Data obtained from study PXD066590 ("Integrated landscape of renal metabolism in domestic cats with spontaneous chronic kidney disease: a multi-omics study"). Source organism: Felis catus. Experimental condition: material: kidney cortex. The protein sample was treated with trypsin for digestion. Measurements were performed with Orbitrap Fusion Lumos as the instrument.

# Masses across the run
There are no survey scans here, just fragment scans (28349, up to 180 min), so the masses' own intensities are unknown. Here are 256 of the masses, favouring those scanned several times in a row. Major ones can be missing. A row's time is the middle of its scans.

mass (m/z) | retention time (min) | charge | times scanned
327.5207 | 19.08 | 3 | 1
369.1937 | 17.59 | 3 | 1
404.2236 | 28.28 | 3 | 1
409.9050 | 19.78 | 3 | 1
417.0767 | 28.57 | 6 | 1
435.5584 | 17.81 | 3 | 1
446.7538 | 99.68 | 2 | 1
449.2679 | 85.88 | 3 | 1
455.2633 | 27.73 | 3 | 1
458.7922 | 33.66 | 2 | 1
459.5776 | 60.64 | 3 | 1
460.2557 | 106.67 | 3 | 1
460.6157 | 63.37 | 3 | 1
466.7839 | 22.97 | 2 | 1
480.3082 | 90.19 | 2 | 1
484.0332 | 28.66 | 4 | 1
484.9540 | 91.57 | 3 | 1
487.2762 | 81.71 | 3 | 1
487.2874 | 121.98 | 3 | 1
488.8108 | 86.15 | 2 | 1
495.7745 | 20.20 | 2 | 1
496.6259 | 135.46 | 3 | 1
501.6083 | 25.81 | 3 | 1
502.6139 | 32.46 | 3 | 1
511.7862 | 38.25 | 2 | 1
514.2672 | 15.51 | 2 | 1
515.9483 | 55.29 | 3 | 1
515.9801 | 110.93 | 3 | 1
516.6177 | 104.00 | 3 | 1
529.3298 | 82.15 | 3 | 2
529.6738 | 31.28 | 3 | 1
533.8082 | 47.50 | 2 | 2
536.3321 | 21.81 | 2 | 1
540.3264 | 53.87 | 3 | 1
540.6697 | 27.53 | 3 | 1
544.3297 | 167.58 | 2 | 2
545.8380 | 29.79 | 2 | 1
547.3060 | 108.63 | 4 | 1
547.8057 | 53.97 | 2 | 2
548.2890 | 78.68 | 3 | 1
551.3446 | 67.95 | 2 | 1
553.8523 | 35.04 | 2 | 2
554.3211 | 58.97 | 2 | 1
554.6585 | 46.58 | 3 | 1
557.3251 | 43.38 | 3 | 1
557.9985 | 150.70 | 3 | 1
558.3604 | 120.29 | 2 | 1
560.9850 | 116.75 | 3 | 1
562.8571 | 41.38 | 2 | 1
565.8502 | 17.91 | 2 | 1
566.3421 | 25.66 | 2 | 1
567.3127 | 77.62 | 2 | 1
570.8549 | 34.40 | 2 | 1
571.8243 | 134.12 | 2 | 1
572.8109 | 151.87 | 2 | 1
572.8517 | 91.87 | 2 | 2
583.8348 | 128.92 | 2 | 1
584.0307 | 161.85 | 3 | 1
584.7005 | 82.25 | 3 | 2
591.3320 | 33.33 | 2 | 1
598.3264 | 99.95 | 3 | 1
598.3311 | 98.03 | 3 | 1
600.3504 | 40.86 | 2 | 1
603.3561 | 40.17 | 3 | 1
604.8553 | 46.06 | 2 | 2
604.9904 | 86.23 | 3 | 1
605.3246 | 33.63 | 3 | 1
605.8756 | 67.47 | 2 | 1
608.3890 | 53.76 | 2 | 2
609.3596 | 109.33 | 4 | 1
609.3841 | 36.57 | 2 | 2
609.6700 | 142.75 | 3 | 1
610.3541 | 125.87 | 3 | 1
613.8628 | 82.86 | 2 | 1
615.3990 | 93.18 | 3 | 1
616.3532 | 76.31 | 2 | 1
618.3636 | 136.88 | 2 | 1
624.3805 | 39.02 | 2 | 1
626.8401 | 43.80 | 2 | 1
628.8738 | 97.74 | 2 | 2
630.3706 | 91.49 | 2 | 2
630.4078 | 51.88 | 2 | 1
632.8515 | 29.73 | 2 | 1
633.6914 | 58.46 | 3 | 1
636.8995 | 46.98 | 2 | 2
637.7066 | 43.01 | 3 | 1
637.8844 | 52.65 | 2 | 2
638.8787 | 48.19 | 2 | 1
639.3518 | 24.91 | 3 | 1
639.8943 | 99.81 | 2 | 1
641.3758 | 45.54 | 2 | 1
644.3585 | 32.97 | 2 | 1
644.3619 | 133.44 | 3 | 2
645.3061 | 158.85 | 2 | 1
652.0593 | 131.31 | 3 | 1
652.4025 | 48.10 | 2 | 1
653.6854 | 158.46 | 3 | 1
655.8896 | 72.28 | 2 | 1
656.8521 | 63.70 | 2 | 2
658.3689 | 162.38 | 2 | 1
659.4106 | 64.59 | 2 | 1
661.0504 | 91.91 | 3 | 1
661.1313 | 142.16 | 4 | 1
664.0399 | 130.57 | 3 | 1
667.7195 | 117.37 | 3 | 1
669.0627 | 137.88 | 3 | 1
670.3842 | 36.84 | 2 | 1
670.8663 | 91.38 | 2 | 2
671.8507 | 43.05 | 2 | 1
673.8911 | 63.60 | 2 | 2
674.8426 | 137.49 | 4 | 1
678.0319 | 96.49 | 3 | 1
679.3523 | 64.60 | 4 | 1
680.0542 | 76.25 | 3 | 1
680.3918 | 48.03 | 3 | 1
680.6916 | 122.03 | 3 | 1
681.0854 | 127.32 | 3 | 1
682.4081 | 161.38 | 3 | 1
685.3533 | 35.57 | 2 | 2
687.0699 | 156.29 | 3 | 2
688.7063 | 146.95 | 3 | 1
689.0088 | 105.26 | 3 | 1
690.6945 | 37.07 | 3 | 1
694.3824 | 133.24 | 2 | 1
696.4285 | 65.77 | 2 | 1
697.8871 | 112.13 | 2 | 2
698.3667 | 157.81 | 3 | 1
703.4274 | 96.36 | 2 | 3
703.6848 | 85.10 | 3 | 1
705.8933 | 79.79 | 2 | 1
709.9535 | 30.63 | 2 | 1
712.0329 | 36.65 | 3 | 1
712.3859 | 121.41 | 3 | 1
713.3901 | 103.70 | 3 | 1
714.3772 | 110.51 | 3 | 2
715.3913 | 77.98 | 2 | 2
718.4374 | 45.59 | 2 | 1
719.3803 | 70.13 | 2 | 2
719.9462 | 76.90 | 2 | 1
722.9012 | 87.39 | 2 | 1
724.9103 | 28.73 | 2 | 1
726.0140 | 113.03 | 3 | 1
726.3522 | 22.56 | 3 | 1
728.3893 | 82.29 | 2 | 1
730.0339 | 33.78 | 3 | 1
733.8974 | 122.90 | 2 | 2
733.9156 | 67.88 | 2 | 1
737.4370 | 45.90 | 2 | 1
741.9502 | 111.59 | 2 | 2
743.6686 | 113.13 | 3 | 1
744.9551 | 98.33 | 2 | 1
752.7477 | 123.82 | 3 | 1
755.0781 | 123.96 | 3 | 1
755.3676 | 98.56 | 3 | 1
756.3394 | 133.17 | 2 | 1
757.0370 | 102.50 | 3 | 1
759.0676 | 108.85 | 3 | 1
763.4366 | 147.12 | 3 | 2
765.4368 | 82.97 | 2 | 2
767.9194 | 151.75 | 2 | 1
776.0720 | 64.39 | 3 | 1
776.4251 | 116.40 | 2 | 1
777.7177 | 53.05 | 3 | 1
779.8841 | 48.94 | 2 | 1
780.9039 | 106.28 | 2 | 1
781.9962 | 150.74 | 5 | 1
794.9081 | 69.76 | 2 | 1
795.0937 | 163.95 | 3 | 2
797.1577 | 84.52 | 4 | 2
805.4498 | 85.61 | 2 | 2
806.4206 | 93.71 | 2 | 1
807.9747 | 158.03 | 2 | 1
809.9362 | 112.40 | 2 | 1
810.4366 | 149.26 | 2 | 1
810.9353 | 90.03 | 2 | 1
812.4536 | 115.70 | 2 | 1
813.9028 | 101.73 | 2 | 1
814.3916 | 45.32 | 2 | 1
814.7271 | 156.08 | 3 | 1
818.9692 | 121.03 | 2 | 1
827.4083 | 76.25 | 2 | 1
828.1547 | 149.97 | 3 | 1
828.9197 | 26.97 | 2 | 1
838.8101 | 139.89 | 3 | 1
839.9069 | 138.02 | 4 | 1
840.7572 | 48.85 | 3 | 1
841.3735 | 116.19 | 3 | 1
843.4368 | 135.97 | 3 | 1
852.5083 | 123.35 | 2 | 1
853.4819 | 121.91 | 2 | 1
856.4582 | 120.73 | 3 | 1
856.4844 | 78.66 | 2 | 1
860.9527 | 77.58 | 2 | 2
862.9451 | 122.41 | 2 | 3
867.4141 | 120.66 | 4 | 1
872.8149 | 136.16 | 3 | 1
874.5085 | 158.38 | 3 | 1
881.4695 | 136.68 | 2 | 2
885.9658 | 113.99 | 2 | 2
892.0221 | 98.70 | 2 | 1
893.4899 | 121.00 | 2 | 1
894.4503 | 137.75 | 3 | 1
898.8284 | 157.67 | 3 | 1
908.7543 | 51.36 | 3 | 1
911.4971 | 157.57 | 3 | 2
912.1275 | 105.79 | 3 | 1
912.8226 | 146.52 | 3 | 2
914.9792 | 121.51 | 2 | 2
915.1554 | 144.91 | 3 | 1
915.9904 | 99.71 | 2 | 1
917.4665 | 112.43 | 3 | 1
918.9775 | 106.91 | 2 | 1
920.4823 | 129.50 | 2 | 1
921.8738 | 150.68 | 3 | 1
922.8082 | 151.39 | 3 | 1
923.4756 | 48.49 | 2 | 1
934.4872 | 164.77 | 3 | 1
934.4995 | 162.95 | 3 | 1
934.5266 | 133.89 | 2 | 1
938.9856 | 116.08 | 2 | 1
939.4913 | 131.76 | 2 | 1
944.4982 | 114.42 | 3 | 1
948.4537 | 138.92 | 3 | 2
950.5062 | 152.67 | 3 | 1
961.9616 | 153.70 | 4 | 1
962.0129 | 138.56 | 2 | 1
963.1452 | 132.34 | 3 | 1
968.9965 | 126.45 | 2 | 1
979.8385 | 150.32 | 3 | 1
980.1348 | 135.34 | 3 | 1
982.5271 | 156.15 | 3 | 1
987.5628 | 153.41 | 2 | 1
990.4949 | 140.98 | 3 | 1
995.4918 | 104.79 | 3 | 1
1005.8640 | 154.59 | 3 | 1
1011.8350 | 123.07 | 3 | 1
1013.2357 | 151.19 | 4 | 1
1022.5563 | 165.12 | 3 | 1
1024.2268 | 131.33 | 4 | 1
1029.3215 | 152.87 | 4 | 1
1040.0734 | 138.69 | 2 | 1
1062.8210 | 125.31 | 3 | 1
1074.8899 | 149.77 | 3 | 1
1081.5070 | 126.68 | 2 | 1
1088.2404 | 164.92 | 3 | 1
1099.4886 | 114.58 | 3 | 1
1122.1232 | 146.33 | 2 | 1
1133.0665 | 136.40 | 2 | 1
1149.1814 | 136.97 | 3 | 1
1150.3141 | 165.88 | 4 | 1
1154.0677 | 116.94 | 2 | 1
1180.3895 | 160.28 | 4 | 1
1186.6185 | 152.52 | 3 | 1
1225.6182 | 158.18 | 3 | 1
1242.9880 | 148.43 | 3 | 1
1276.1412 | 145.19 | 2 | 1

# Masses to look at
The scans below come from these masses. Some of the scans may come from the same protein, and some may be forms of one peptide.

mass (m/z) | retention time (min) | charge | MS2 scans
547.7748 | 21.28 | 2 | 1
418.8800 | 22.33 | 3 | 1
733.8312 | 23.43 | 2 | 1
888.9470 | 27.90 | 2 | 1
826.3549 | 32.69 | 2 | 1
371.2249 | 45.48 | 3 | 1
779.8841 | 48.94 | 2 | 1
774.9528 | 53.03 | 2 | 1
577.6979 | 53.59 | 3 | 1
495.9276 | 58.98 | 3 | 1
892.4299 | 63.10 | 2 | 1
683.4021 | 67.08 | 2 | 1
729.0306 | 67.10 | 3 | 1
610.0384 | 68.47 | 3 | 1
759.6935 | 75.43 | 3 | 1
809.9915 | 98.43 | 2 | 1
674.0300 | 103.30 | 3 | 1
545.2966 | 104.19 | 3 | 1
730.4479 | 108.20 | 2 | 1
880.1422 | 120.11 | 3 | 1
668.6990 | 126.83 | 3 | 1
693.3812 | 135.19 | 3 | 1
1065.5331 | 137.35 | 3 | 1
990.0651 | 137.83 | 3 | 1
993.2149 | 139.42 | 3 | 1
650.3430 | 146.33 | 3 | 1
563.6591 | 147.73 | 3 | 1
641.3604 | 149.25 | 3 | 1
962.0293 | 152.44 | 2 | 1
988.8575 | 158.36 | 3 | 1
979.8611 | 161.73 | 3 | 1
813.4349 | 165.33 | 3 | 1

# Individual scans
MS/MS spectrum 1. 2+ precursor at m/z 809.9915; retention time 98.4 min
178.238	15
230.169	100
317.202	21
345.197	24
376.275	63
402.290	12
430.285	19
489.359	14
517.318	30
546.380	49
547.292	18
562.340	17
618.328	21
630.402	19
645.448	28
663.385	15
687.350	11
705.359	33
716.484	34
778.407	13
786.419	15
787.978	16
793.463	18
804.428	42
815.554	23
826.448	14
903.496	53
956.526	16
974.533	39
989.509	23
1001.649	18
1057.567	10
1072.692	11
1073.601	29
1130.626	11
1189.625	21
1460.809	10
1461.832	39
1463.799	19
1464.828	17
Likeliest peptide: (tmt)-DTTASVVAVGLK(tmt) (0.99)
Protein: enoyl-CoA hydratase (HADHA, A0ABI7XMS2)
Assignments: intact tag 230.169, y1 376.275, b7 903.496, y3 546.380, b6 804.428, b8 974.533, y5 716.484, b5 705.359, b9 1073.601, y4 645.448, b1 345.197, y6 815.554, b4 618.328, a1 317.202, y8 1001.649, b3 547.292, b8-H2O 956.526, b6-H2O 786.419, y2 489.359, y9 1072.692, b5-H2O 687.350, b10 1130.626

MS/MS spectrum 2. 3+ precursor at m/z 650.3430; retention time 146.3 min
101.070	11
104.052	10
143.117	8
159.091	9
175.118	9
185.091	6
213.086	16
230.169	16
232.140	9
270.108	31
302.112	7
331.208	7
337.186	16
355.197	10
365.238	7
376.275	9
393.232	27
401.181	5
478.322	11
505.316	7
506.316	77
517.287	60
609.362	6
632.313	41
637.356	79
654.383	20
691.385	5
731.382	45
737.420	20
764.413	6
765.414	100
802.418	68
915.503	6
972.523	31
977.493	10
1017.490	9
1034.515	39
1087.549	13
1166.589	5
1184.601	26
Likeliest peptide: (tmt)-YIMQPDGLAVDWVGR (0.99)
Protein: EGF-like domain-containing protein (LRP2, A0ABI8A380)
Assignments: b4 765.414, b3 637.356, b2 506.316, y7 802.418, y4 517.287, y6 731.382, y5 632.313, b7 1034.515, y9 972.523, int. PDG 270.108, b1 393.232, y11 1184.601, a4 737.420, int. PD 213.086, intact tag 230.169, y10 1087.549, Q immonium 101.070, a2 478.322, M immonium 104.052, b6 977.493, b7-NH3 1017.490, W immonium 159.091, y1 175.118, y2 232.140, y3 331.208, int. DW 302.112, a1 365.238, a3 609.362, int. PD-CO 185.091, y8 915.503, int. VDW 401.181, y11-H2O 1166.589

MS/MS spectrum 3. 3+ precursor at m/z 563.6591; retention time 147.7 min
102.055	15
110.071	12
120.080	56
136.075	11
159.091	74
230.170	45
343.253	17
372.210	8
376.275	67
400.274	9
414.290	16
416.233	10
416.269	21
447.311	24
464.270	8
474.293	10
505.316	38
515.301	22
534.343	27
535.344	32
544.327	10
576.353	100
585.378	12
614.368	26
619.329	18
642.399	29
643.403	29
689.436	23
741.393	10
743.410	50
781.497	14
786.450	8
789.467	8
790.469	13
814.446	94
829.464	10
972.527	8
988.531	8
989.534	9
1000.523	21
Likeliest peptide: (tmt)-ADVVEAWIAEK(tmt) (0.99)
Protein: Spectrin alpha, erythrocytic 1 (SPTA1, A0ABI7X200)
Assignments: y3 576.353, b6 814.446, W immonium 159.091, y1 376.275, b5 743.410, intact tag 230.170, y2 505.316, b4 614.368, y4 689.436, b3 515.301, b7 1000.523, E immonium 102.055, b2 416.233, a7 972.527, a6 786.450

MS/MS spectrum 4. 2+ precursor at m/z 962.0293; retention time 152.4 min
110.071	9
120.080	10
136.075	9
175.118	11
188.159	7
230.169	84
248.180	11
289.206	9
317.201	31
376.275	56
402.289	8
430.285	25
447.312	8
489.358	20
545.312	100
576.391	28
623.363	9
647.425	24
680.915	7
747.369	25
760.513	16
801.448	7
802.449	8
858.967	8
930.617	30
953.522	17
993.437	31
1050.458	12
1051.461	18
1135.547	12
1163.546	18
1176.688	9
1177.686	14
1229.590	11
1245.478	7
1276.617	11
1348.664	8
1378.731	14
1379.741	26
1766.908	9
Likeliest peptide: (tmt)-SLN(deam)SDMDGILASLK(tmt) (0.99)
Protein: enoyl-CoA hydratase (HADHA, A0ABI7XMS2)
Assignments: b3 545.312, intact tag 230.169, y1 376.275, b7 993.437, b1 317.201, y7 930.617, y3 576.391, b2 430.285, b5 747.369, y4 647.425, y2 489.358, b9 1163.546, precursor-NH3^2+ 953.522, y5 760.513, y11 1378.731, b8 1050.458, a9 1135.547, b10 1276.617, y9 1176.688, a1 289.206, a2 402.289

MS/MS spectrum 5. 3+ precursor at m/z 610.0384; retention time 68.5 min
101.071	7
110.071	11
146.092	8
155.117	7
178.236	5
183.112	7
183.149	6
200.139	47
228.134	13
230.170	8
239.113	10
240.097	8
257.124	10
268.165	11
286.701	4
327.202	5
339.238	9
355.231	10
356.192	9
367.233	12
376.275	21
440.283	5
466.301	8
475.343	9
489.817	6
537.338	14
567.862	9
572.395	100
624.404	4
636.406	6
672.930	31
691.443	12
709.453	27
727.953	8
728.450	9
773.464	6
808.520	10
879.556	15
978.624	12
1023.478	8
Likeliest peptide: NIQQPLGVVAVHPVK(tmt) (0.99)
Protein: EGF-like domain-containing protein (LRP2, A0ABI8A380)
Assignments: y3 572.395, a2 200.139, y11^2+ 672.930, y4 709.453, y1 376.275, y6 879.556, int. PLGVVA 537.338, b2 228.134, y4-H2O 691.443, int. PLGV 367.233, y7 978.624, int. PLG 268.165, H immonium 110.071, int. QQ 257.124, y4^2+ 355.231, y5 808.520, b3 356.192, y2 475.343, y9^2+ 567.862, y12-NH3^2+ 728.450, intact tag 230.170, int. PLGVV 466.301, Q immonium 101.071, y7^2+ 489.817, int. GVVA 327.202, y6^2+ 440.283, y10^2+ 624.404, y3^2+ 286.701

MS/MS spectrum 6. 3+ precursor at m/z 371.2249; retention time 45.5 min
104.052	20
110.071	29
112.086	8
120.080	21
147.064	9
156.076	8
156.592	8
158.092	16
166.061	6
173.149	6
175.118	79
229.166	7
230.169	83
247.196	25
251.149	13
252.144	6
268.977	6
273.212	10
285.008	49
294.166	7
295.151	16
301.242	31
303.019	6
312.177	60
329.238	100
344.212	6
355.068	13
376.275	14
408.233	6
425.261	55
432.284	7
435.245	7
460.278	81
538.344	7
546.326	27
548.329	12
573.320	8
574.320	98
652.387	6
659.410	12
Likeliest peptide: (tmt)-VMNILHR (0.99)
Protein: NADH-ubiquinone oxidoreductase 75 kDa subunit, mitochondrial (NDUFS1, A0ABI7ZB33)
Assignments: b1 329.238, b3 574.320, intact tag 230.169, b2 460.278, y1 175.118, y2 312.177, y3 425.261, a1 301.242, H immonium 110.071, a3 546.326, M immonium 104.052, y1-NH3 158.092, y2-NH3 295.151, int. LH 251.149, y2^2+ 156.592, R-NH3 immonium 112.086, a2 432.284, y4 538.344, y2-H2O 294.166, y3-NH3 408.233, y5 652.387

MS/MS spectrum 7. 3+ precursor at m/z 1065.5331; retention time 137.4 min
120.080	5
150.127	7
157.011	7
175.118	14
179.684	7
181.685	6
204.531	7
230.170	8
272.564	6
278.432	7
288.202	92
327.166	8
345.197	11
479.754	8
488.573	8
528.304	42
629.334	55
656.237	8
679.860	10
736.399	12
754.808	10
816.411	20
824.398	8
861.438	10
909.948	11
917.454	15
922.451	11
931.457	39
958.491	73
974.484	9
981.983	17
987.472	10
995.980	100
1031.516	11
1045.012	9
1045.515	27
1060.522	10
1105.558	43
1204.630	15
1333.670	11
Likeliest peptide: (tmt)-DLLNRVDSDTLC(cam)TEEVFPTAGAGTDLR (0.99)
Protein: NADH-ubiquinone oxidoreductase 75 kDa subunit, mitochondrial (NDUFS1, A0ABI7ZB33)
Assignments: b15^2+ 995.980, y2 288.202, y10 958.491, b9^2+ 629.334, y11 1105.558, b7^2+ 528.304, b14^2+ 931.457, b16^2+ 1045.515, b12^2+ 816.411, y12 1204.630, y1 175.118, b11^2+ 736.399, b14-H2O^2+ 922.451, b1 345.197, y13 1333.670, b15-NH3^2+ 987.472, b10^2+ 679.860, y9 861.438, intact tag 230.170, int. PTAG 327.166, y10^2+ 479.754, F immonium 120.080

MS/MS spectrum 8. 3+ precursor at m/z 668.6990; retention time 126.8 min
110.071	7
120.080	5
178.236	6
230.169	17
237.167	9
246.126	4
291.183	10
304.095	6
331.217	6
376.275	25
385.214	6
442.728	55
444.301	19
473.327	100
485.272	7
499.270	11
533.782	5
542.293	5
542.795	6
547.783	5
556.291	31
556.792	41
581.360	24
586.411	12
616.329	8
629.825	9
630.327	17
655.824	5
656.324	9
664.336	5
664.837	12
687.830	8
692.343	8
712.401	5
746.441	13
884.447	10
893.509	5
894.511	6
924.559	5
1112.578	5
Likeliest peptide: (tmt)-TIHMGDLNFC(cam)LPK(tmt) (0.99)
Protein: EGF-like domain-containing protein (LRP2, A0ABI8A380)
Assignments: y2 473.327, b6^2+ 442.728, b8^2+ isotope 556.792, b8^2+ 556.291, y1 376.275, b3 581.360, b2 444.301, intact tag 230.169, y4 746.441, y3 586.411, b7^2+ 499.270, b3^2+ 291.183, b6 884.447, b9^2+ 629.825, y2^2+ 237.167, H immonium 110.071, b5^2+ 385.214, b1 331.217, int. MGD 304.095, y5 893.509, F immonium 120.080, b4 712.401

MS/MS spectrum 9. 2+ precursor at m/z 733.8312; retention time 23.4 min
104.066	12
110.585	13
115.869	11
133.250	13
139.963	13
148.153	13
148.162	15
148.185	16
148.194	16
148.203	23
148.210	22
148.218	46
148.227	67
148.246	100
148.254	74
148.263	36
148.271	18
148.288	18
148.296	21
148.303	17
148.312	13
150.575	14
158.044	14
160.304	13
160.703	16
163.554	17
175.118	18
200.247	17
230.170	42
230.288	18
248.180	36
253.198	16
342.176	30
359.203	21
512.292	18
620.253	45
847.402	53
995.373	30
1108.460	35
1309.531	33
Likeliest peptide: (tmt)-C(cam)DDQSC(cam)IPSR (0.90)
Protein: EGF-like domain-containing protein (LRP2, A0ABI8A380)
Assignments: y7 847.402, b3 620.253, intact tag 230.170, b7 1108.460, b6 995.373, y3-NH3 342.176, y3 359.203, y1 175.118

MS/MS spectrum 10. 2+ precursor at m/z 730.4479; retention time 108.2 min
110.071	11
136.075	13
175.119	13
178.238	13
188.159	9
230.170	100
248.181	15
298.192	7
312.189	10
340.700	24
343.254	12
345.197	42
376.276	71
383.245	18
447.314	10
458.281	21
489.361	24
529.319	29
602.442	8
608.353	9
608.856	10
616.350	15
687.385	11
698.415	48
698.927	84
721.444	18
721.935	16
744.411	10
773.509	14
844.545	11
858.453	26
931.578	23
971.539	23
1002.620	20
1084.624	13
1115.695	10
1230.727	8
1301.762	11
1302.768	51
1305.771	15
Likeliest peptide: (tmt)-DLASAGNLLK(tmt) (0.99)
Protein: Spectrin alpha, erythrocytic 1 (SPTA1, A0ABI7X200)
Assignments: intact tag 230.170, y1 376.276, b1 345.197, b3 529.319, b7 858.453, y2 489.361, b8 971.539, y7 931.578, b2 458.281, y8 1002.620, precursor-H2O^2+ 721.444, precursor-NH3^2+ 721.935, b4 616.350, y5 773.509, b9 1084.624, y6 844.545, b5 687.385, y9 1115.695, b6 744.411, y3 602.442

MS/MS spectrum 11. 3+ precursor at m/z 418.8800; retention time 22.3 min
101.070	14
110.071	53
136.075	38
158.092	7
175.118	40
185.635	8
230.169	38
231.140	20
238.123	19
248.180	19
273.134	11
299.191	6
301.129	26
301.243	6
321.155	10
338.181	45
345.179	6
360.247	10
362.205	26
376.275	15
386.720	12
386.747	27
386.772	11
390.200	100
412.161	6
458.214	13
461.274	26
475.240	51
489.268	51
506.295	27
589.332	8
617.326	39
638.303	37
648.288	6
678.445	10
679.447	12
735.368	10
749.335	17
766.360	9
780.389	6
Likeliest peptide: (tmt)-C(cam)VQYHYR (0.99)
Protein: EGF-like domain-containing protein (LRP2, A0ABI8A380)
Assignments: b1 390.200, H immonium 110.071, y3 475.240, b2 489.268, y2 338.181, y1 175.118, b3 617.326, intact tag 230.169, Y immonium 136.075, y4 638.303, int. YH 301.129, a1 362.205, a2 461.274, y3^2+ 238.123, y5-NH3 749.335, Q immonium 101.070, y3-NH3 458.214, int. YH-CO 273.134, y2-NH3 321.155, y5 766.360, a3 589.332, y1-NH3 158.092, b4 780.389

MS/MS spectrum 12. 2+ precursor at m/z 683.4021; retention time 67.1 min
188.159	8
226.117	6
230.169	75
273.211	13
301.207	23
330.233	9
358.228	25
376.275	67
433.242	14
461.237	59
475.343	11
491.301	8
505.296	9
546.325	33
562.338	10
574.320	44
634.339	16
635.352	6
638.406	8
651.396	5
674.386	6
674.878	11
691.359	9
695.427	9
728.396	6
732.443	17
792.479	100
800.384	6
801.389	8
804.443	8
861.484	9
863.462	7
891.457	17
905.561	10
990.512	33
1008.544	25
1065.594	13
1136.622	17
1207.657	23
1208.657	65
Likeliest peptide: (tmt)-AC(cam)LPGYVK(tmt) (0.99)
Protein: EGF-like domain-containing protein (LRP2, A0ABI8A380)
Assignments: y5 792.479, intact tag 230.169, y1 376.275, b2 461.237, b3 574.320, a3 546.325, b1 301.207, b6 891.457, a2 433.242, a1 273.211, y7 1065.594, y2 475.343, y6 905.561, y4 695.427, y3 638.406, a6 863.462, b5 728.396

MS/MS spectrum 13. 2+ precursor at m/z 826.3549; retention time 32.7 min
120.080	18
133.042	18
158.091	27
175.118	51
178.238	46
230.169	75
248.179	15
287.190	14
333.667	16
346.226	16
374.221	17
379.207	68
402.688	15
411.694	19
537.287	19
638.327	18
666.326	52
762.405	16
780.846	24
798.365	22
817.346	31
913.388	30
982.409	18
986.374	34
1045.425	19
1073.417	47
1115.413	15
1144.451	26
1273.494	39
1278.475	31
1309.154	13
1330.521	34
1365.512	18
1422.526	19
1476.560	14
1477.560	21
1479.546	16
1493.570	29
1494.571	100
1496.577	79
Likeliest peptide: (tmt)-GSYEC(cam)SC(cam)AEGFR (0.99)
Protein: EGF-like domain-containing protein (LRP2, A0ABI8A380)
Assignments: intact tag 230.169, y3 379.207, b4 666.326, y1 175.118, b7 1073.417, b9 1273.494, y8 986.374, b10 1330.521, y10 1278.475, precursor-H2O^2+ 817.346, b6 913.388, y1-NH3 158.091, b8 1144.451, b3 537.287, a7 1045.425, y11 1365.512, a4 638.327, C(cam) immonium 133.042, F immonium 120.080, b2 374.221, a2 346.226, y9 1115.413, b1 287.190

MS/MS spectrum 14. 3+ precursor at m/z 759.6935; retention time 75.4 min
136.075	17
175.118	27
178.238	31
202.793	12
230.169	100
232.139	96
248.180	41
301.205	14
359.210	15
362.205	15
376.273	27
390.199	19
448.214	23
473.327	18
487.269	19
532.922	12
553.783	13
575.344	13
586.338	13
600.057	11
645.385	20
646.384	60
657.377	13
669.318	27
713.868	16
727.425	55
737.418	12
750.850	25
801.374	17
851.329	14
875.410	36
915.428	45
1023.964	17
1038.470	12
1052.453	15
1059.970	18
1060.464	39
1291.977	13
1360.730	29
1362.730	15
Likeliest peptide: (tmt)-C(cam)WC(cam)DK(tmt)EYTLDTN(deam)GR (0.90)
Protein: EGF-like domain-containing protein (LRP2, A0ABI8A380)
Assignments: intact tag 230.169, y2 232.139, b10^2+ 915.428, y1 175.118, b6^2+ 669.318, b7^2+ 750.850, y4 448.214, b1 390.199, b8^2+ 801.374, Y immonium 136.075, y10^2+ 713.868, a1 362.205, y9-NH3 1052.453, b4 851.329

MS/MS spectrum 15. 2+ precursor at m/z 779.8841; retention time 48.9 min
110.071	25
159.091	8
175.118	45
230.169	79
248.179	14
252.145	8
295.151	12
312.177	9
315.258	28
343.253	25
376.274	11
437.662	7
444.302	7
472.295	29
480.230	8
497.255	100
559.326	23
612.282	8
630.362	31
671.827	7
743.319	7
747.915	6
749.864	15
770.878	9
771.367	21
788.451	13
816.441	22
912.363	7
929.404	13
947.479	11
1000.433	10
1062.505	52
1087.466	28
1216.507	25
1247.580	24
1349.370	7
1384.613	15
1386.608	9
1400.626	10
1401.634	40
Likeliest peptide: (tmt)-IESAWMDGQHR (0.99)
Protein: EGF-like domain-containing protein (LRP2, A0ABI8A380)
Assignments: y4 497.255, intact tag 230.169, b7 1062.505, y1 175.118, b4 630.362, b2 472.295, y9 1087.466, a1 315.258, b1 343.253, y10 1216.507, H immonium 110.071, b9 1247.580, b3 559.326, b5 816.441, precursor-NH3^2+ 771.367, a5 788.451, y7 929.404, y2-NH3 295.151, b6 947.479, y8 1000.433, y2 312.177, precursor-H2O^2+ 770.878, y5 612.282, y4-NH3 480.230, W immonium 159.091, y6 743.319, a2 444.302

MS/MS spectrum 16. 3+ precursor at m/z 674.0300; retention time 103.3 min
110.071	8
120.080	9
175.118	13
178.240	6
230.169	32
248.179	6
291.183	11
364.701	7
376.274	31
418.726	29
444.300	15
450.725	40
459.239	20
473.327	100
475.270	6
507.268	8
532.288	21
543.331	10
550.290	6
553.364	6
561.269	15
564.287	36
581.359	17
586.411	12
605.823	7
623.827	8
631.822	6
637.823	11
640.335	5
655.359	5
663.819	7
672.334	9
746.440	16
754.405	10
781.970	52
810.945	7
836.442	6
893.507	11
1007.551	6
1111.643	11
Compared with scan 8, this peptide measures about 15.99 Da heavier. Recurring here: scan 8's b2, b3, b3^2+, y1, y2, y3, y4 and y5. Moved by the same mass, divided by the ion's charge: that scan's b6^2+ to 450.725, b7^2+ to 507.268, b8^2+ to 564.287, b9^2+ to 637.823.
Likeliest peptide: (tmt)-TIHM(ox)GDLNFC(cam)LPK(tmt) (0.99)
Protein: EGF-like domain-containing protein (LRP2, A0ABI8A380)
Assignments: y2 473.327, b6^2+ 450.725, b8^2+ 564.287, intact tag 230.169, y1 376.274, b3 581.359, y4 746.440, b2 444.300, y3 586.411, b3^2+ 291.183, b9^2+ 637.823, y5 893.507, F immonium 120.080, H immonium 110.071, b7^2+ 507.268, b4^2+ 364.701, b6-CH4SO 836.442, y6 1007.551, a3 553.364

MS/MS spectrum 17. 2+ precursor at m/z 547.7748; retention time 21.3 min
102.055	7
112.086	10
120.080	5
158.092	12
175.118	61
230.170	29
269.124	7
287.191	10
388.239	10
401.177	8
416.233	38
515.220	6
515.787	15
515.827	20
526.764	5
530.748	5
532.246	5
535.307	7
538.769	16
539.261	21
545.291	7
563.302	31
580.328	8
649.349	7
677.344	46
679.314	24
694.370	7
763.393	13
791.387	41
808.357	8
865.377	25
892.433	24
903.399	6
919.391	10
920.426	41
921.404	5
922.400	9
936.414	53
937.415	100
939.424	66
Likeliest peptide: (tmt)-GEFNNER (0.99)
Protein: Sodium/potassium-transporting ATPase subunit beta (ATP1B1, A0ABI7W9M3)
Assignments: y1 175.118, b4 677.344, b6 920.426, b5 791.387, b2 416.233, b3 563.302, intact tag 230.170, y5 679.314, a6 892.433, precursor-NH3^2+ 539.261, precursor-H2O^2+ 538.769, a5 763.393, y1-NH3 158.092, a2 388.239, b1 287.191, R-NH3 immonium 112.086, y6 808.357, y3-NH3 401.177, E immonium 102.055, a3 535.307, a4 649.349, b3-H2O 545.291, b6-NH3 903.399, y4-NH3 515.220, y4 532.246, F immonium 120.080

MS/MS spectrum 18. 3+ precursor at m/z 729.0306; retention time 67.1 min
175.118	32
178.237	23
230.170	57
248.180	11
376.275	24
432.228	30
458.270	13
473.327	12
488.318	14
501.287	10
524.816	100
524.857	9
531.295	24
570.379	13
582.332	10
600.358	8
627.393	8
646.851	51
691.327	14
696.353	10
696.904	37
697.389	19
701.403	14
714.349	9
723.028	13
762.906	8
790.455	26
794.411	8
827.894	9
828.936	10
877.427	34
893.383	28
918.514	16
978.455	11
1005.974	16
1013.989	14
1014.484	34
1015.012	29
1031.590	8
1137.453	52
Likeliest peptide: (tmt)-SDVC(cam)SDEDLQYRLVTR (0.99)
Protein: enoyl-CoA hydratase (HADHA, A0ABI7XMS2)
Assignments: y8^2+ 524.816, intact tag 230.170, b8 1137.453, y10^2+ 646.851, y14^2+ 877.427, y1 175.118, b2 432.228, b6 893.383, y6-NH3 790.455, b3 531.295, y7-NH3 918.514, b15^2+ 1005.974, b4 691.327, y4 488.318, precursor-H2O^3+ 723.028, y9^2+ 582.332, y13^2+ 827.894, y8-NH3 1031.590, y5-NH3 627.393

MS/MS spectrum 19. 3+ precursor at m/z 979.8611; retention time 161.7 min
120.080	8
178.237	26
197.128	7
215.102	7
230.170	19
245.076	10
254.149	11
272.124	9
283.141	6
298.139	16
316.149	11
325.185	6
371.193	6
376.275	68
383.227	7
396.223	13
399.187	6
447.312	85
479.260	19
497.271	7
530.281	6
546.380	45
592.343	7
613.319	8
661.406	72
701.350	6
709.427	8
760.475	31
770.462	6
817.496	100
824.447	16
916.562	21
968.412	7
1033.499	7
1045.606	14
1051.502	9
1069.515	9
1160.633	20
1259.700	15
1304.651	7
Likeliest peptide: LDSLTTSFGFPVGAATLVDEVGVDVAK(tmt) (0.99)
Protein: enoyl-CoA hydratase (HADHA, A0ABI7XMS2)
Assignments: y6 817.496, y2 447.312, y4 661.406, y1 376.275, y3 546.380, y5 760.475, y7 916.562, y9 1160.633, intact tag 230.170, b3-H2O 298.139, y10 1259.700, y8 1045.606, int. PVGAA 396.223, b3 316.149, int. PVG 254.149, int. DE 245.076, int. GVD 272.124, b10 1069.515, b10-H2O 1051.502, F immonium 120.080, b6-H2O 613.319, int. PV 197.128, int. VD 215.102, b13-H2O 1304.651, int. PVGAAT 497.271, int. PVGA 325.185, int. VGVD 371.193, b5 530.281

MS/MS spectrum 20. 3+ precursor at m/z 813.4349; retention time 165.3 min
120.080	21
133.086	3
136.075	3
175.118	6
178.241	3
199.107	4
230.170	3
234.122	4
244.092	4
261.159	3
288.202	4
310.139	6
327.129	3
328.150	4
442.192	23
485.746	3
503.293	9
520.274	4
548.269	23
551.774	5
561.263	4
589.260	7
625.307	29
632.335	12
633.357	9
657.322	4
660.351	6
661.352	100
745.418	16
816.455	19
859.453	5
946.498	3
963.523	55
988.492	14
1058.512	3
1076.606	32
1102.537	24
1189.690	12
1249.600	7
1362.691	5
Likeliest peptide: (tmt)-SC(cam)AIPTENFLIFALENTLR (0.99)
Protein: EGF-like domain-containing protein (LRP2, A0ABI8A380)
Assignments: b4 661.352, y8 963.523, y9 1076.606, b8 1102.537, b3 548.269, int. PTEN 442.192, F immonium 120.080, y7 816.455, y6 745.418, b7 988.492, y5 632.335, y10 1189.690, a4 633.357, y4 503.293, int. PTENF 589.260, b9 1249.600, y1 175.118, int. PTE-H2O 310.139, b6 859.453, b10 1362.691, int. PTE 328.150, a3 520.274, int. EN 244.092, y2 288.202, int. PT 199.107, intact tag 230.170, int. FL 261.159, y8-NH3 946.498

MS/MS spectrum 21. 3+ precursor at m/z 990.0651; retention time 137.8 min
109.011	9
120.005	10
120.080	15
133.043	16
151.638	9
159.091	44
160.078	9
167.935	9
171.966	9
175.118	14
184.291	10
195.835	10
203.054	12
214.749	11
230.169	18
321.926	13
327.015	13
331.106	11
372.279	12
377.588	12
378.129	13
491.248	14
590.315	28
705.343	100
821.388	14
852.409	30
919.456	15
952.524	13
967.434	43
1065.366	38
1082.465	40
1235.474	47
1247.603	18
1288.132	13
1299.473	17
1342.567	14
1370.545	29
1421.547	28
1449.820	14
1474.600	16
Likeliest peptide: (tmt)-TC(cam)VDFDDC(cam)QIWGIC(cam)DQM(ox)C(cam)EDR (0.90)
Protein: EGF-like domain-containing protein (LRP2, A0ABI8A380)
Assignments: b4 705.343, y10-CH4SO 1235.474, W immonium 159.091, b6 967.434, b7 1082.465, y8-CH4SO 1065.366, b5 852.409, b9 1370.545, y11-CH4SO 1421.547, b3 590.315, intact tag 230.169, y10 1299.473, C(cam) immonium 133.043, F immonium 120.080, y1 175.118, b2 491.248, int. DFD 378.129

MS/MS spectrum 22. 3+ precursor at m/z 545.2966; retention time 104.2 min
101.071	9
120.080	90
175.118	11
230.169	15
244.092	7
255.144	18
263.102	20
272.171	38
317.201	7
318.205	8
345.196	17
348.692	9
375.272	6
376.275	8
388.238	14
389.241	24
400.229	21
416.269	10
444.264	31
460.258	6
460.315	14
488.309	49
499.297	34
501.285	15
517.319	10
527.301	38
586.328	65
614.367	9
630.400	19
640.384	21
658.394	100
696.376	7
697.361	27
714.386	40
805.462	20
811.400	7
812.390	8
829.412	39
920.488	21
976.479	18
Likeliest peptide: (tmt)-DVTIFDQSVQPR (0.99)
Protein: EGF-like domain-containing protein (LRP2, A0ABI8A380)
Assignments: b4 658.394, F immonium 120.080, y5 586.328, y6 714.386, y7 829.412, y2 272.171, b3-H2O 527.301, y4 499.297, b2 444.264, y6-NH3 697.361, b4-H2O 640.384, y3 400.229, b6 920.488, int. FD 263.102, b5 805.462, a4 630.400, y8 976.479, y2-NH3 255.144, b1 345.196, intact tag 230.169, y1 175.118, a2 416.269, a3 517.319, y6-H2O^2+ 348.692, Q immonium 101.071, y7-NH3 812.390, a1 317.201, int. DQ 244.092, y6-H2O 696.376, y7-H2O 811.400

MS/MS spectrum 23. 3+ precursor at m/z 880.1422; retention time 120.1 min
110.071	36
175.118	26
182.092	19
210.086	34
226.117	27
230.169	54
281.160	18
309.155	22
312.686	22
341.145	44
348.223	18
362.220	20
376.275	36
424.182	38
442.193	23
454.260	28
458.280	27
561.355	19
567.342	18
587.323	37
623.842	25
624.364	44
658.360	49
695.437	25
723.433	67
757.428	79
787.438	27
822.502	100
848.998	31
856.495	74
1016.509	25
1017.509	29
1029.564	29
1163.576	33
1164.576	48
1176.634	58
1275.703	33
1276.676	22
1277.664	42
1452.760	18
Likeliest peptide: (tmt)-SHIGVVPQDTVLFNDTVANNIR (0.99)
Protein: ATP-binding cassette sub-family B member 6 (ABCB6, A0ABI7ZZ89)
Assignments: b6 822.502, b5 723.433, intact tag 230.169, int. PQD 341.145, b4 624.364, y5 587.323, H immonium 110.071, y10 1163.576, y9 isotope 1017.509, b2 454.260, y7 787.438, y1 175.118, a5 695.437, y9 1016.509, int. PQDT 442.193, b4^2+ 312.686, b5^2+ 362.220, b3 567.342

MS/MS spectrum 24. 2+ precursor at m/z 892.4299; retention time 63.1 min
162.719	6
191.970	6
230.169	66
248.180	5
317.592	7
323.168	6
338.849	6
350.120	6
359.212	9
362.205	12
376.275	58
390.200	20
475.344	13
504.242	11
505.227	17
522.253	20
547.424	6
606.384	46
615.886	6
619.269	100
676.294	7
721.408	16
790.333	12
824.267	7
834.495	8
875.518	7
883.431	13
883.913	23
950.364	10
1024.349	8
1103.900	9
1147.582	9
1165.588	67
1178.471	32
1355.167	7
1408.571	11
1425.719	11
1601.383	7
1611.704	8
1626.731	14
Likeliest peptide: (tmt)-C(cam)NN(deam)GNC(cam)IDMVK(tmt) (0.95)
Protein: EGF-like domain-containing protein (LRP2, A0ABI8A380)
Assignments: b3 619.269, y8 1165.588, intact tag 230.169, y1 376.275, y3 606.384, b8 1178.471, precursor-NH3^2+ 883.913, b1 390.200, y4 721.408, y2 475.344, precursor-H2O^2+ 883.431, b5 790.333, a1 362.205, b2 504.242, b10 1408.571, b6 950.364, y8-H2O 1147.582, y5 834.495, b4 676.294

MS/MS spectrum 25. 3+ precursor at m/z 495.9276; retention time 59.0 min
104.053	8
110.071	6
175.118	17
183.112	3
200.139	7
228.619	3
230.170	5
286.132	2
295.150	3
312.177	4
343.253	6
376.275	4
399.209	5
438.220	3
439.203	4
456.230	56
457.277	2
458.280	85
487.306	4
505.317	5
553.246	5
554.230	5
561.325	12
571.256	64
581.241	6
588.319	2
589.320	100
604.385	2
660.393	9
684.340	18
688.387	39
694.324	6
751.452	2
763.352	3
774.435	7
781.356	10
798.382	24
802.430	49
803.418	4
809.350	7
Likeliest peptide: (tmt)-IDMVNIDGSHR (0.99)
Protein: EGF-like domain-containing protein (LRP2, A0ABI8A380)
Assignments: b3 589.320, b2 458.280, y5 571.256, y4 456.230, b5 802.430, b4 688.387, y7 798.382, y6 684.340, y1 175.118, a3 561.325, y7-NH3 781.356, a4 660.393, M immonium 104.053, a5 774.435, b1 343.253, H immonium 110.071, intact tag 230.170, y3 399.209, y5-NH3 554.230, y5-H2O 553.246, y4-NH3 439.203, y2 312.177, y4^2+ 228.619, y4-H2O 438.220, y2-NH3 295.150, y5^2+ 286.132

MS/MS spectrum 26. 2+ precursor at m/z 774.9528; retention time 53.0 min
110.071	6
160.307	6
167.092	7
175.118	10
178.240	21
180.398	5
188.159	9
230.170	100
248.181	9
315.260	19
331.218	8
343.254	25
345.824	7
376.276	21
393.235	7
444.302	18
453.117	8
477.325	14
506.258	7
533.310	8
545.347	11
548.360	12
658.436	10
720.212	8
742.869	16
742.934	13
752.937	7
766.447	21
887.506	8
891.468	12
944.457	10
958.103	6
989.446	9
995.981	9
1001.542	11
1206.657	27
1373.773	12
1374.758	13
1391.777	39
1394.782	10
Likeliest peptide: (tmt)-ITTLDNNATK(tmt) (0.99)
Protein: Spectrin alpha, erythrocytic 1 (SPTA1, A0ABI7X200)
Assignments: intact tag 230.170, y9 1206.657, b1 343.254, y1 376.276, precursor-NH3^2+ 766.447, a1 315.260, b2 444.302, y2 477.325, y3 548.360, y6 891.468, b7 1001.542, b3 545.347, b4 658.436, b6 887.506

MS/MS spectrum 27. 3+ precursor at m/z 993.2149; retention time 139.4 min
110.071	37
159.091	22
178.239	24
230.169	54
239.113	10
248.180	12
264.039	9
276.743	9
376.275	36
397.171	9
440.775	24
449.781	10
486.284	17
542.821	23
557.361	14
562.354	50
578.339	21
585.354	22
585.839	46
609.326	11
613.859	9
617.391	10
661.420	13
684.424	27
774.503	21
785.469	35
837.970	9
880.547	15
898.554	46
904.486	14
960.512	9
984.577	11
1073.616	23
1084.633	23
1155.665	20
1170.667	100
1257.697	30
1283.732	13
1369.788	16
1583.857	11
Likeliest peptide: (tmt)-AGQVVTIWAAGAGATHSPPSDLVWK(tmt) (0.99)
Protein: Lamin A/C (LMNA, A0ABI7X8J7)
Assignments: y8 1170.667, intact tag 230.169, y2 562.354, b7 898.554, y8^2+ 585.839, H immonium 110.071, y1 376.275, b6 785.469, y9 1257.697, b5 684.424, b8 1084.633, y7 1073.616, W immonium 159.091, b4 585.354, y4 774.503, b9 1155.665, b3 486.284, b7-H2O 880.547, a4 557.361, b17^2+ 904.486, y3 661.420, b11 1283.732, int. PPSDLV 609.326, b15 1583.857, int. TH 239.113, int. PPSD 397.171

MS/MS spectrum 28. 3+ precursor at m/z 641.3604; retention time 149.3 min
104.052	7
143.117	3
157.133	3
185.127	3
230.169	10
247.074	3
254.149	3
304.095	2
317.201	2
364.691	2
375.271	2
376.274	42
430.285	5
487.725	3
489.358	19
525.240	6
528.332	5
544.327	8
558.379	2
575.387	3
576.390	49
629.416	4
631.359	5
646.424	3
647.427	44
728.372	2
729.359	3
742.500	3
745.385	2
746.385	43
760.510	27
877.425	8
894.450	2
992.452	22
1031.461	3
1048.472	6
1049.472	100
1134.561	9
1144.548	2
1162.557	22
Against scan 4, this peptide measures about 0.98 Da lighter. Recurring here: scan 4's b1, b2, y1, y2, y3, y4 and y5. Shifted by that mass: scan 4's b3 to 544.327, b5 to 746.385, b7 to 992.452, b8 to 1049.472, b9 to 1162.557.
Likeliest peptide: (tmt)-SLNSDMDGILASLK(tmt) (0.99)
Protein: enoyl-CoA hydratase (HADHA, A0ABI7XMS2)
Assignments: b8 1049.472, y3 576.390, y4 647.427, b5 746.385, y1 376.274, y5 760.510, b9 1162.557, b7 992.452, y2 489.358, intact tag 230.169, a9 1134.561, b3 544.327, b6 877.425, M immonium 104.052, b2 430.285, b4 631.359, y4-H2O 629.416, int. LA 185.127, int. LA-CO 157.133, int. DM 247.074, y5-H2O 742.500, b5-NH3 729.359, b8-H2O 1031.461, y3-H2O 558.379, b1 317.201, int. MDG 304.095, b5-H2O 728.372, b9-H2O 1144.548

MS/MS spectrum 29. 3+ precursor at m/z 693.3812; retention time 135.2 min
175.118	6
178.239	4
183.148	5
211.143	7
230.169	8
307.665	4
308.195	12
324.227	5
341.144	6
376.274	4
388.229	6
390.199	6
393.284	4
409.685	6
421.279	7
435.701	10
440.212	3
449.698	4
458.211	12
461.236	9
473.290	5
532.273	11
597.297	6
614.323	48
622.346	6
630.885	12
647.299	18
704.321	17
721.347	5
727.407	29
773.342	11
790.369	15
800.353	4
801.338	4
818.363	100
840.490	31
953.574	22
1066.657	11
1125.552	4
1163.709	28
Likeliest peptide: (tmt)-C(cam)AADGNPPLLLLPENVR (0.99)
Protein: EGF-like domain-containing protein (LRP2, A0ABI8A380)
Assignments: b6 818.363, y5 614.323, y7 840.490, y6 727.407, y10 1163.709, y8 953.574, b4 647.299, b5 704.321, a6 790.369, int. PPL 308.195, y11^2+ 630.885, b3 532.273, y9 1066.657, b2 461.236, intact tag 230.169, int. PL 211.143, int. PPLL 421.279, y5-NH3 597.297, y3 388.229, b1 390.199, int. PEN 341.144, y1 175.118, int. PL-CO 183.148, int. PLL 324.227, b6-NH3 801.338, b6-H2O 800.353, y5^2+ 307.665, b9 1125.552, int. PENV 440.212

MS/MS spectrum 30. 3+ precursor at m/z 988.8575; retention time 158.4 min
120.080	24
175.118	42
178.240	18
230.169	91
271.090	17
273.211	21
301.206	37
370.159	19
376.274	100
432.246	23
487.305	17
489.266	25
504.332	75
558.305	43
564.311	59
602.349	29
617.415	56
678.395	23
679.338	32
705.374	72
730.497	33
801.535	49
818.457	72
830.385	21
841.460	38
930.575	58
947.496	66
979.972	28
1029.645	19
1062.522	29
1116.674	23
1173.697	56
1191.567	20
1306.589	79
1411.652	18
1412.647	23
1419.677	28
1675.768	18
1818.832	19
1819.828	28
Likeliest peptide: (tmt)-QEAFLEDEDLGNSLGSVEALLQK(tmt) via the M+1 peak (0.95)
Protein: Spectrin alpha, erythrocytic 1 (SPTA1, A0ABI7X200)
Assignments: y1 376.274, intact tag 230.169, b9 1306.589, y2 504.332, b5 818.457, b4 705.374, b6 947.496, y6 930.575, y3 617.415, y9 1173.697, y5 801.535, b3 558.305, y4 730.497, b7 1062.522, b10 1419.677, F immonium 120.080, y8 1116.674, b8 1191.567, y7 1029.645, y2-NH3 487.305

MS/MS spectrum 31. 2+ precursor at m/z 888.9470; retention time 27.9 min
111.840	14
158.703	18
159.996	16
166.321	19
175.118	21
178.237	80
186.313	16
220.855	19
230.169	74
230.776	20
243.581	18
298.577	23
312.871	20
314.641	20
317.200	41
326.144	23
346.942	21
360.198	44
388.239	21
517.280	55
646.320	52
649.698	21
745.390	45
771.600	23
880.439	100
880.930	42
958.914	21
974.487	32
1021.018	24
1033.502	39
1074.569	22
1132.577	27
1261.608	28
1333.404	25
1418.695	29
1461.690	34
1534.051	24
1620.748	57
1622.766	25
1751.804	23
Likeliest peptide: (tmt)-SAEEVTQVSQEGQR (0.99)
Protein: enoyl-CoA hydratase (HADHA, A0ABI7XMS2)
Assignments: precursor-NH3^2+ 880.439, intact tag 230.169, b3 517.280, b4 646.320, b5 745.390, y3 360.198, b1 317.200, b7 974.487, b2 388.239, y1 175.118

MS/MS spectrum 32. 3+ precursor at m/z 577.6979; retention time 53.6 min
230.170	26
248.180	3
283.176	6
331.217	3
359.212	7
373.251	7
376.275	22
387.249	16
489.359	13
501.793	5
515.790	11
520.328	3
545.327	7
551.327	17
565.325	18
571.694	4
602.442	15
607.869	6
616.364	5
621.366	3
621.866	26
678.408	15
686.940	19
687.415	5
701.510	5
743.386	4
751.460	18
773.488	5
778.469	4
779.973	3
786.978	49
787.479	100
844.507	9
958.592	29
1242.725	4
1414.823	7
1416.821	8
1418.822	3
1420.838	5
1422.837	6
Likeliest peptide: (tmt)-EGK(tmt)PC(cam)VLIK(tmt) (0.99)
Protein: Sodium/potassium-transporting ATPase subunit beta (ATP1B1, A0ABI7W9M3)
Assignments: y6 958.592, b7^2+ 621.866, intact tag 230.170, y1 376.275, y8^2+ 686.940, b6^2+ 565.325, b3^2+ 387.249, y3 602.442, b8^2+ 678.408, y2 489.359, b5^2+ 515.790, y5-NH3 844.507, b1 359.212, b3 773.488, y4 701.510, b7 1242.725, precursor-H2O^3+ 571.694, a1 331.217

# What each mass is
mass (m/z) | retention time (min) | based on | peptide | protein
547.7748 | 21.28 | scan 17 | (tmt)-GEFNNER | ATP1B1
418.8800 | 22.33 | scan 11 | (tmt)-C(cam)VQYHYR | LRP2
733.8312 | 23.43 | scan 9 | (tmt)-C(cam)DDQSC(cam)IPSR | LRP2
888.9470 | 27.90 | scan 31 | (tmt)-SAEEVTQVSQEGQR | HADHA
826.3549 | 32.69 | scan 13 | (tmt)-GSYEC(cam)SC(cam)AEGFR | LRP2
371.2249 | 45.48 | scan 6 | (tmt)-VMNILHR | NDUFS1
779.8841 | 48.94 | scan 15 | (tmt)-IESAWMDGQHR | LRP2
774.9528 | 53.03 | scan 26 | (tmt)-ITTLDNNATK(tmt) | SPTA1
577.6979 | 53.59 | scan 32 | (tmt)-EGK(tmt)PC(cam)VLIK(tmt) | ATP1B1
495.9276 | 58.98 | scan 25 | (tmt)-IDMVNIDGSHR | LRP2
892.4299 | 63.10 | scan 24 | (tmt)-C(cam)NN(deam)GNC(cam)IDMVK(tmt) | LRP2
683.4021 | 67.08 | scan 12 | (tmt)-AC(cam)LPGYVK(tmt) | LRP2
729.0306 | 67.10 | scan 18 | (tmt)-SDVC(cam)SDEDLQYRLVTR | HADHA
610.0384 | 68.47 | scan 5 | NIQQPLGVVAVHPVK(tmt) | LRP2
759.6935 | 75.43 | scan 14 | (tmt)-C(cam)WC(cam)DK(tmt)EYTLDTN(deam)GR | LRP2
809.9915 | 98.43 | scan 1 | (tmt)-DTTASVVAVGLK(tmt) | HADHA
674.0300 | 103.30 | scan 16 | (tmt)-TIHM(ox)GDLNFC(cam)LPK(tmt) | LRP2
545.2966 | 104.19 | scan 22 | (tmt)-DVTIFDQSVQPR | LRP2
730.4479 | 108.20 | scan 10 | (tmt)-DLASAGNLLK(tmt) | SPTA1
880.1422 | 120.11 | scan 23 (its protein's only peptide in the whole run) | (tmt)-SHIGVVPQDTVLFNDTVANNIR | ABCB6 (rests on one peptide)
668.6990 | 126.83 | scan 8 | (tmt)-TIHMGDLNFC(cam)LPK(tmt) | LRP2
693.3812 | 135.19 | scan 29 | (tmt)-C(cam)AADGNPPLLLLPENVR | LRP2
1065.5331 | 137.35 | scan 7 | (tmt)-DLLNRVDSDTLC(cam)TEEVFPTAGAGTDLR | NDUFS1
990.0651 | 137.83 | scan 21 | (tmt)-TC(cam)VDFDDC(cam)QIWGIC(cam)DQM(ox)C(cam)EDR | LRP2
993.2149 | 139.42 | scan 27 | (tmt)-AGQVVTIWAAGAGATHSPPSDLVWK(tmt) | LMNA
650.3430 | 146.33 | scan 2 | (tmt)-YIMQPDGLAVDWVGR | LRP2
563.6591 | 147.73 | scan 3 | (tmt)-ADVVEAWIAEK(tmt) | SPTA1
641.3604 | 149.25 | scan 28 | (tmt)-SLNSDMDGILASLK(tmt) | HADHA
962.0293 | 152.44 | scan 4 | (tmt)-SLN(deam)SDMDGILASLK(tmt) | HADHA
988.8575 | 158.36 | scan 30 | (tmt)-QEAFLEDEDLGNSLGSVEALLQK(tmt) via the M+1 peak | SPTA1
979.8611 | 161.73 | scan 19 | LDSLTTSFGFPVGAATLVDEVGVDVAK(tmt) | HADHA
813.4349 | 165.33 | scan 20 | (tmt)-SC(cam)AIPTENFLIFALENTLR | LRP2

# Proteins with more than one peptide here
- Scans 1, 4, 18, 19, 28 and 31: 5 peptides of enoyl-CoA hydratase (HADHA, A0ABI7XMS2). These scans cover residues 112-125, 520-531, 571-597, 647-660 and 665-680 of its 791 residues.
- Scans 2, 5, 8, 9, 11, 12, 13, 14, 15, 16, 20, 21, 22, 24, 25 and 29: 15 peptides of EGF-like domain-containing protein (LRP2, A0ABI8A380). These scans cover residues 345-365, 489-499, 1416-1429, 1685-1699, 2326-2337, 2382-2400, 2753-2759, 2821-2828, 3082-3092, 3499-3511, 3764-3773, 4024-4035, 4045-4061, 4138-4152 and 4208-4218 of its 4651 residues.
- Scans 3, 10, 26 and 30: 4 peptides of Spectrin alpha, erythrocytic 1 (SPTA1, A0ABI7X200). These scans cover residues 486-508, 523-532, 1657-1666 and 1954-1964 of its 2436 residues.
- Scans 6 and 7: 2 peptides of NADH-ubiquinone oxidoreductase 75 kDa subunit, mitochondrial (NDUFS1, A0ABI7ZB33). These scans cover residues 320-346 and 476-482 of its 691 residues.
- Scans 17 and 32: 2 peptides of Sodium/potassium-transporting ATPase subunit beta (ATP1B1, A0ABI7W9M3). These scans cover residues 137-143 and 171-179 of its 303 residues.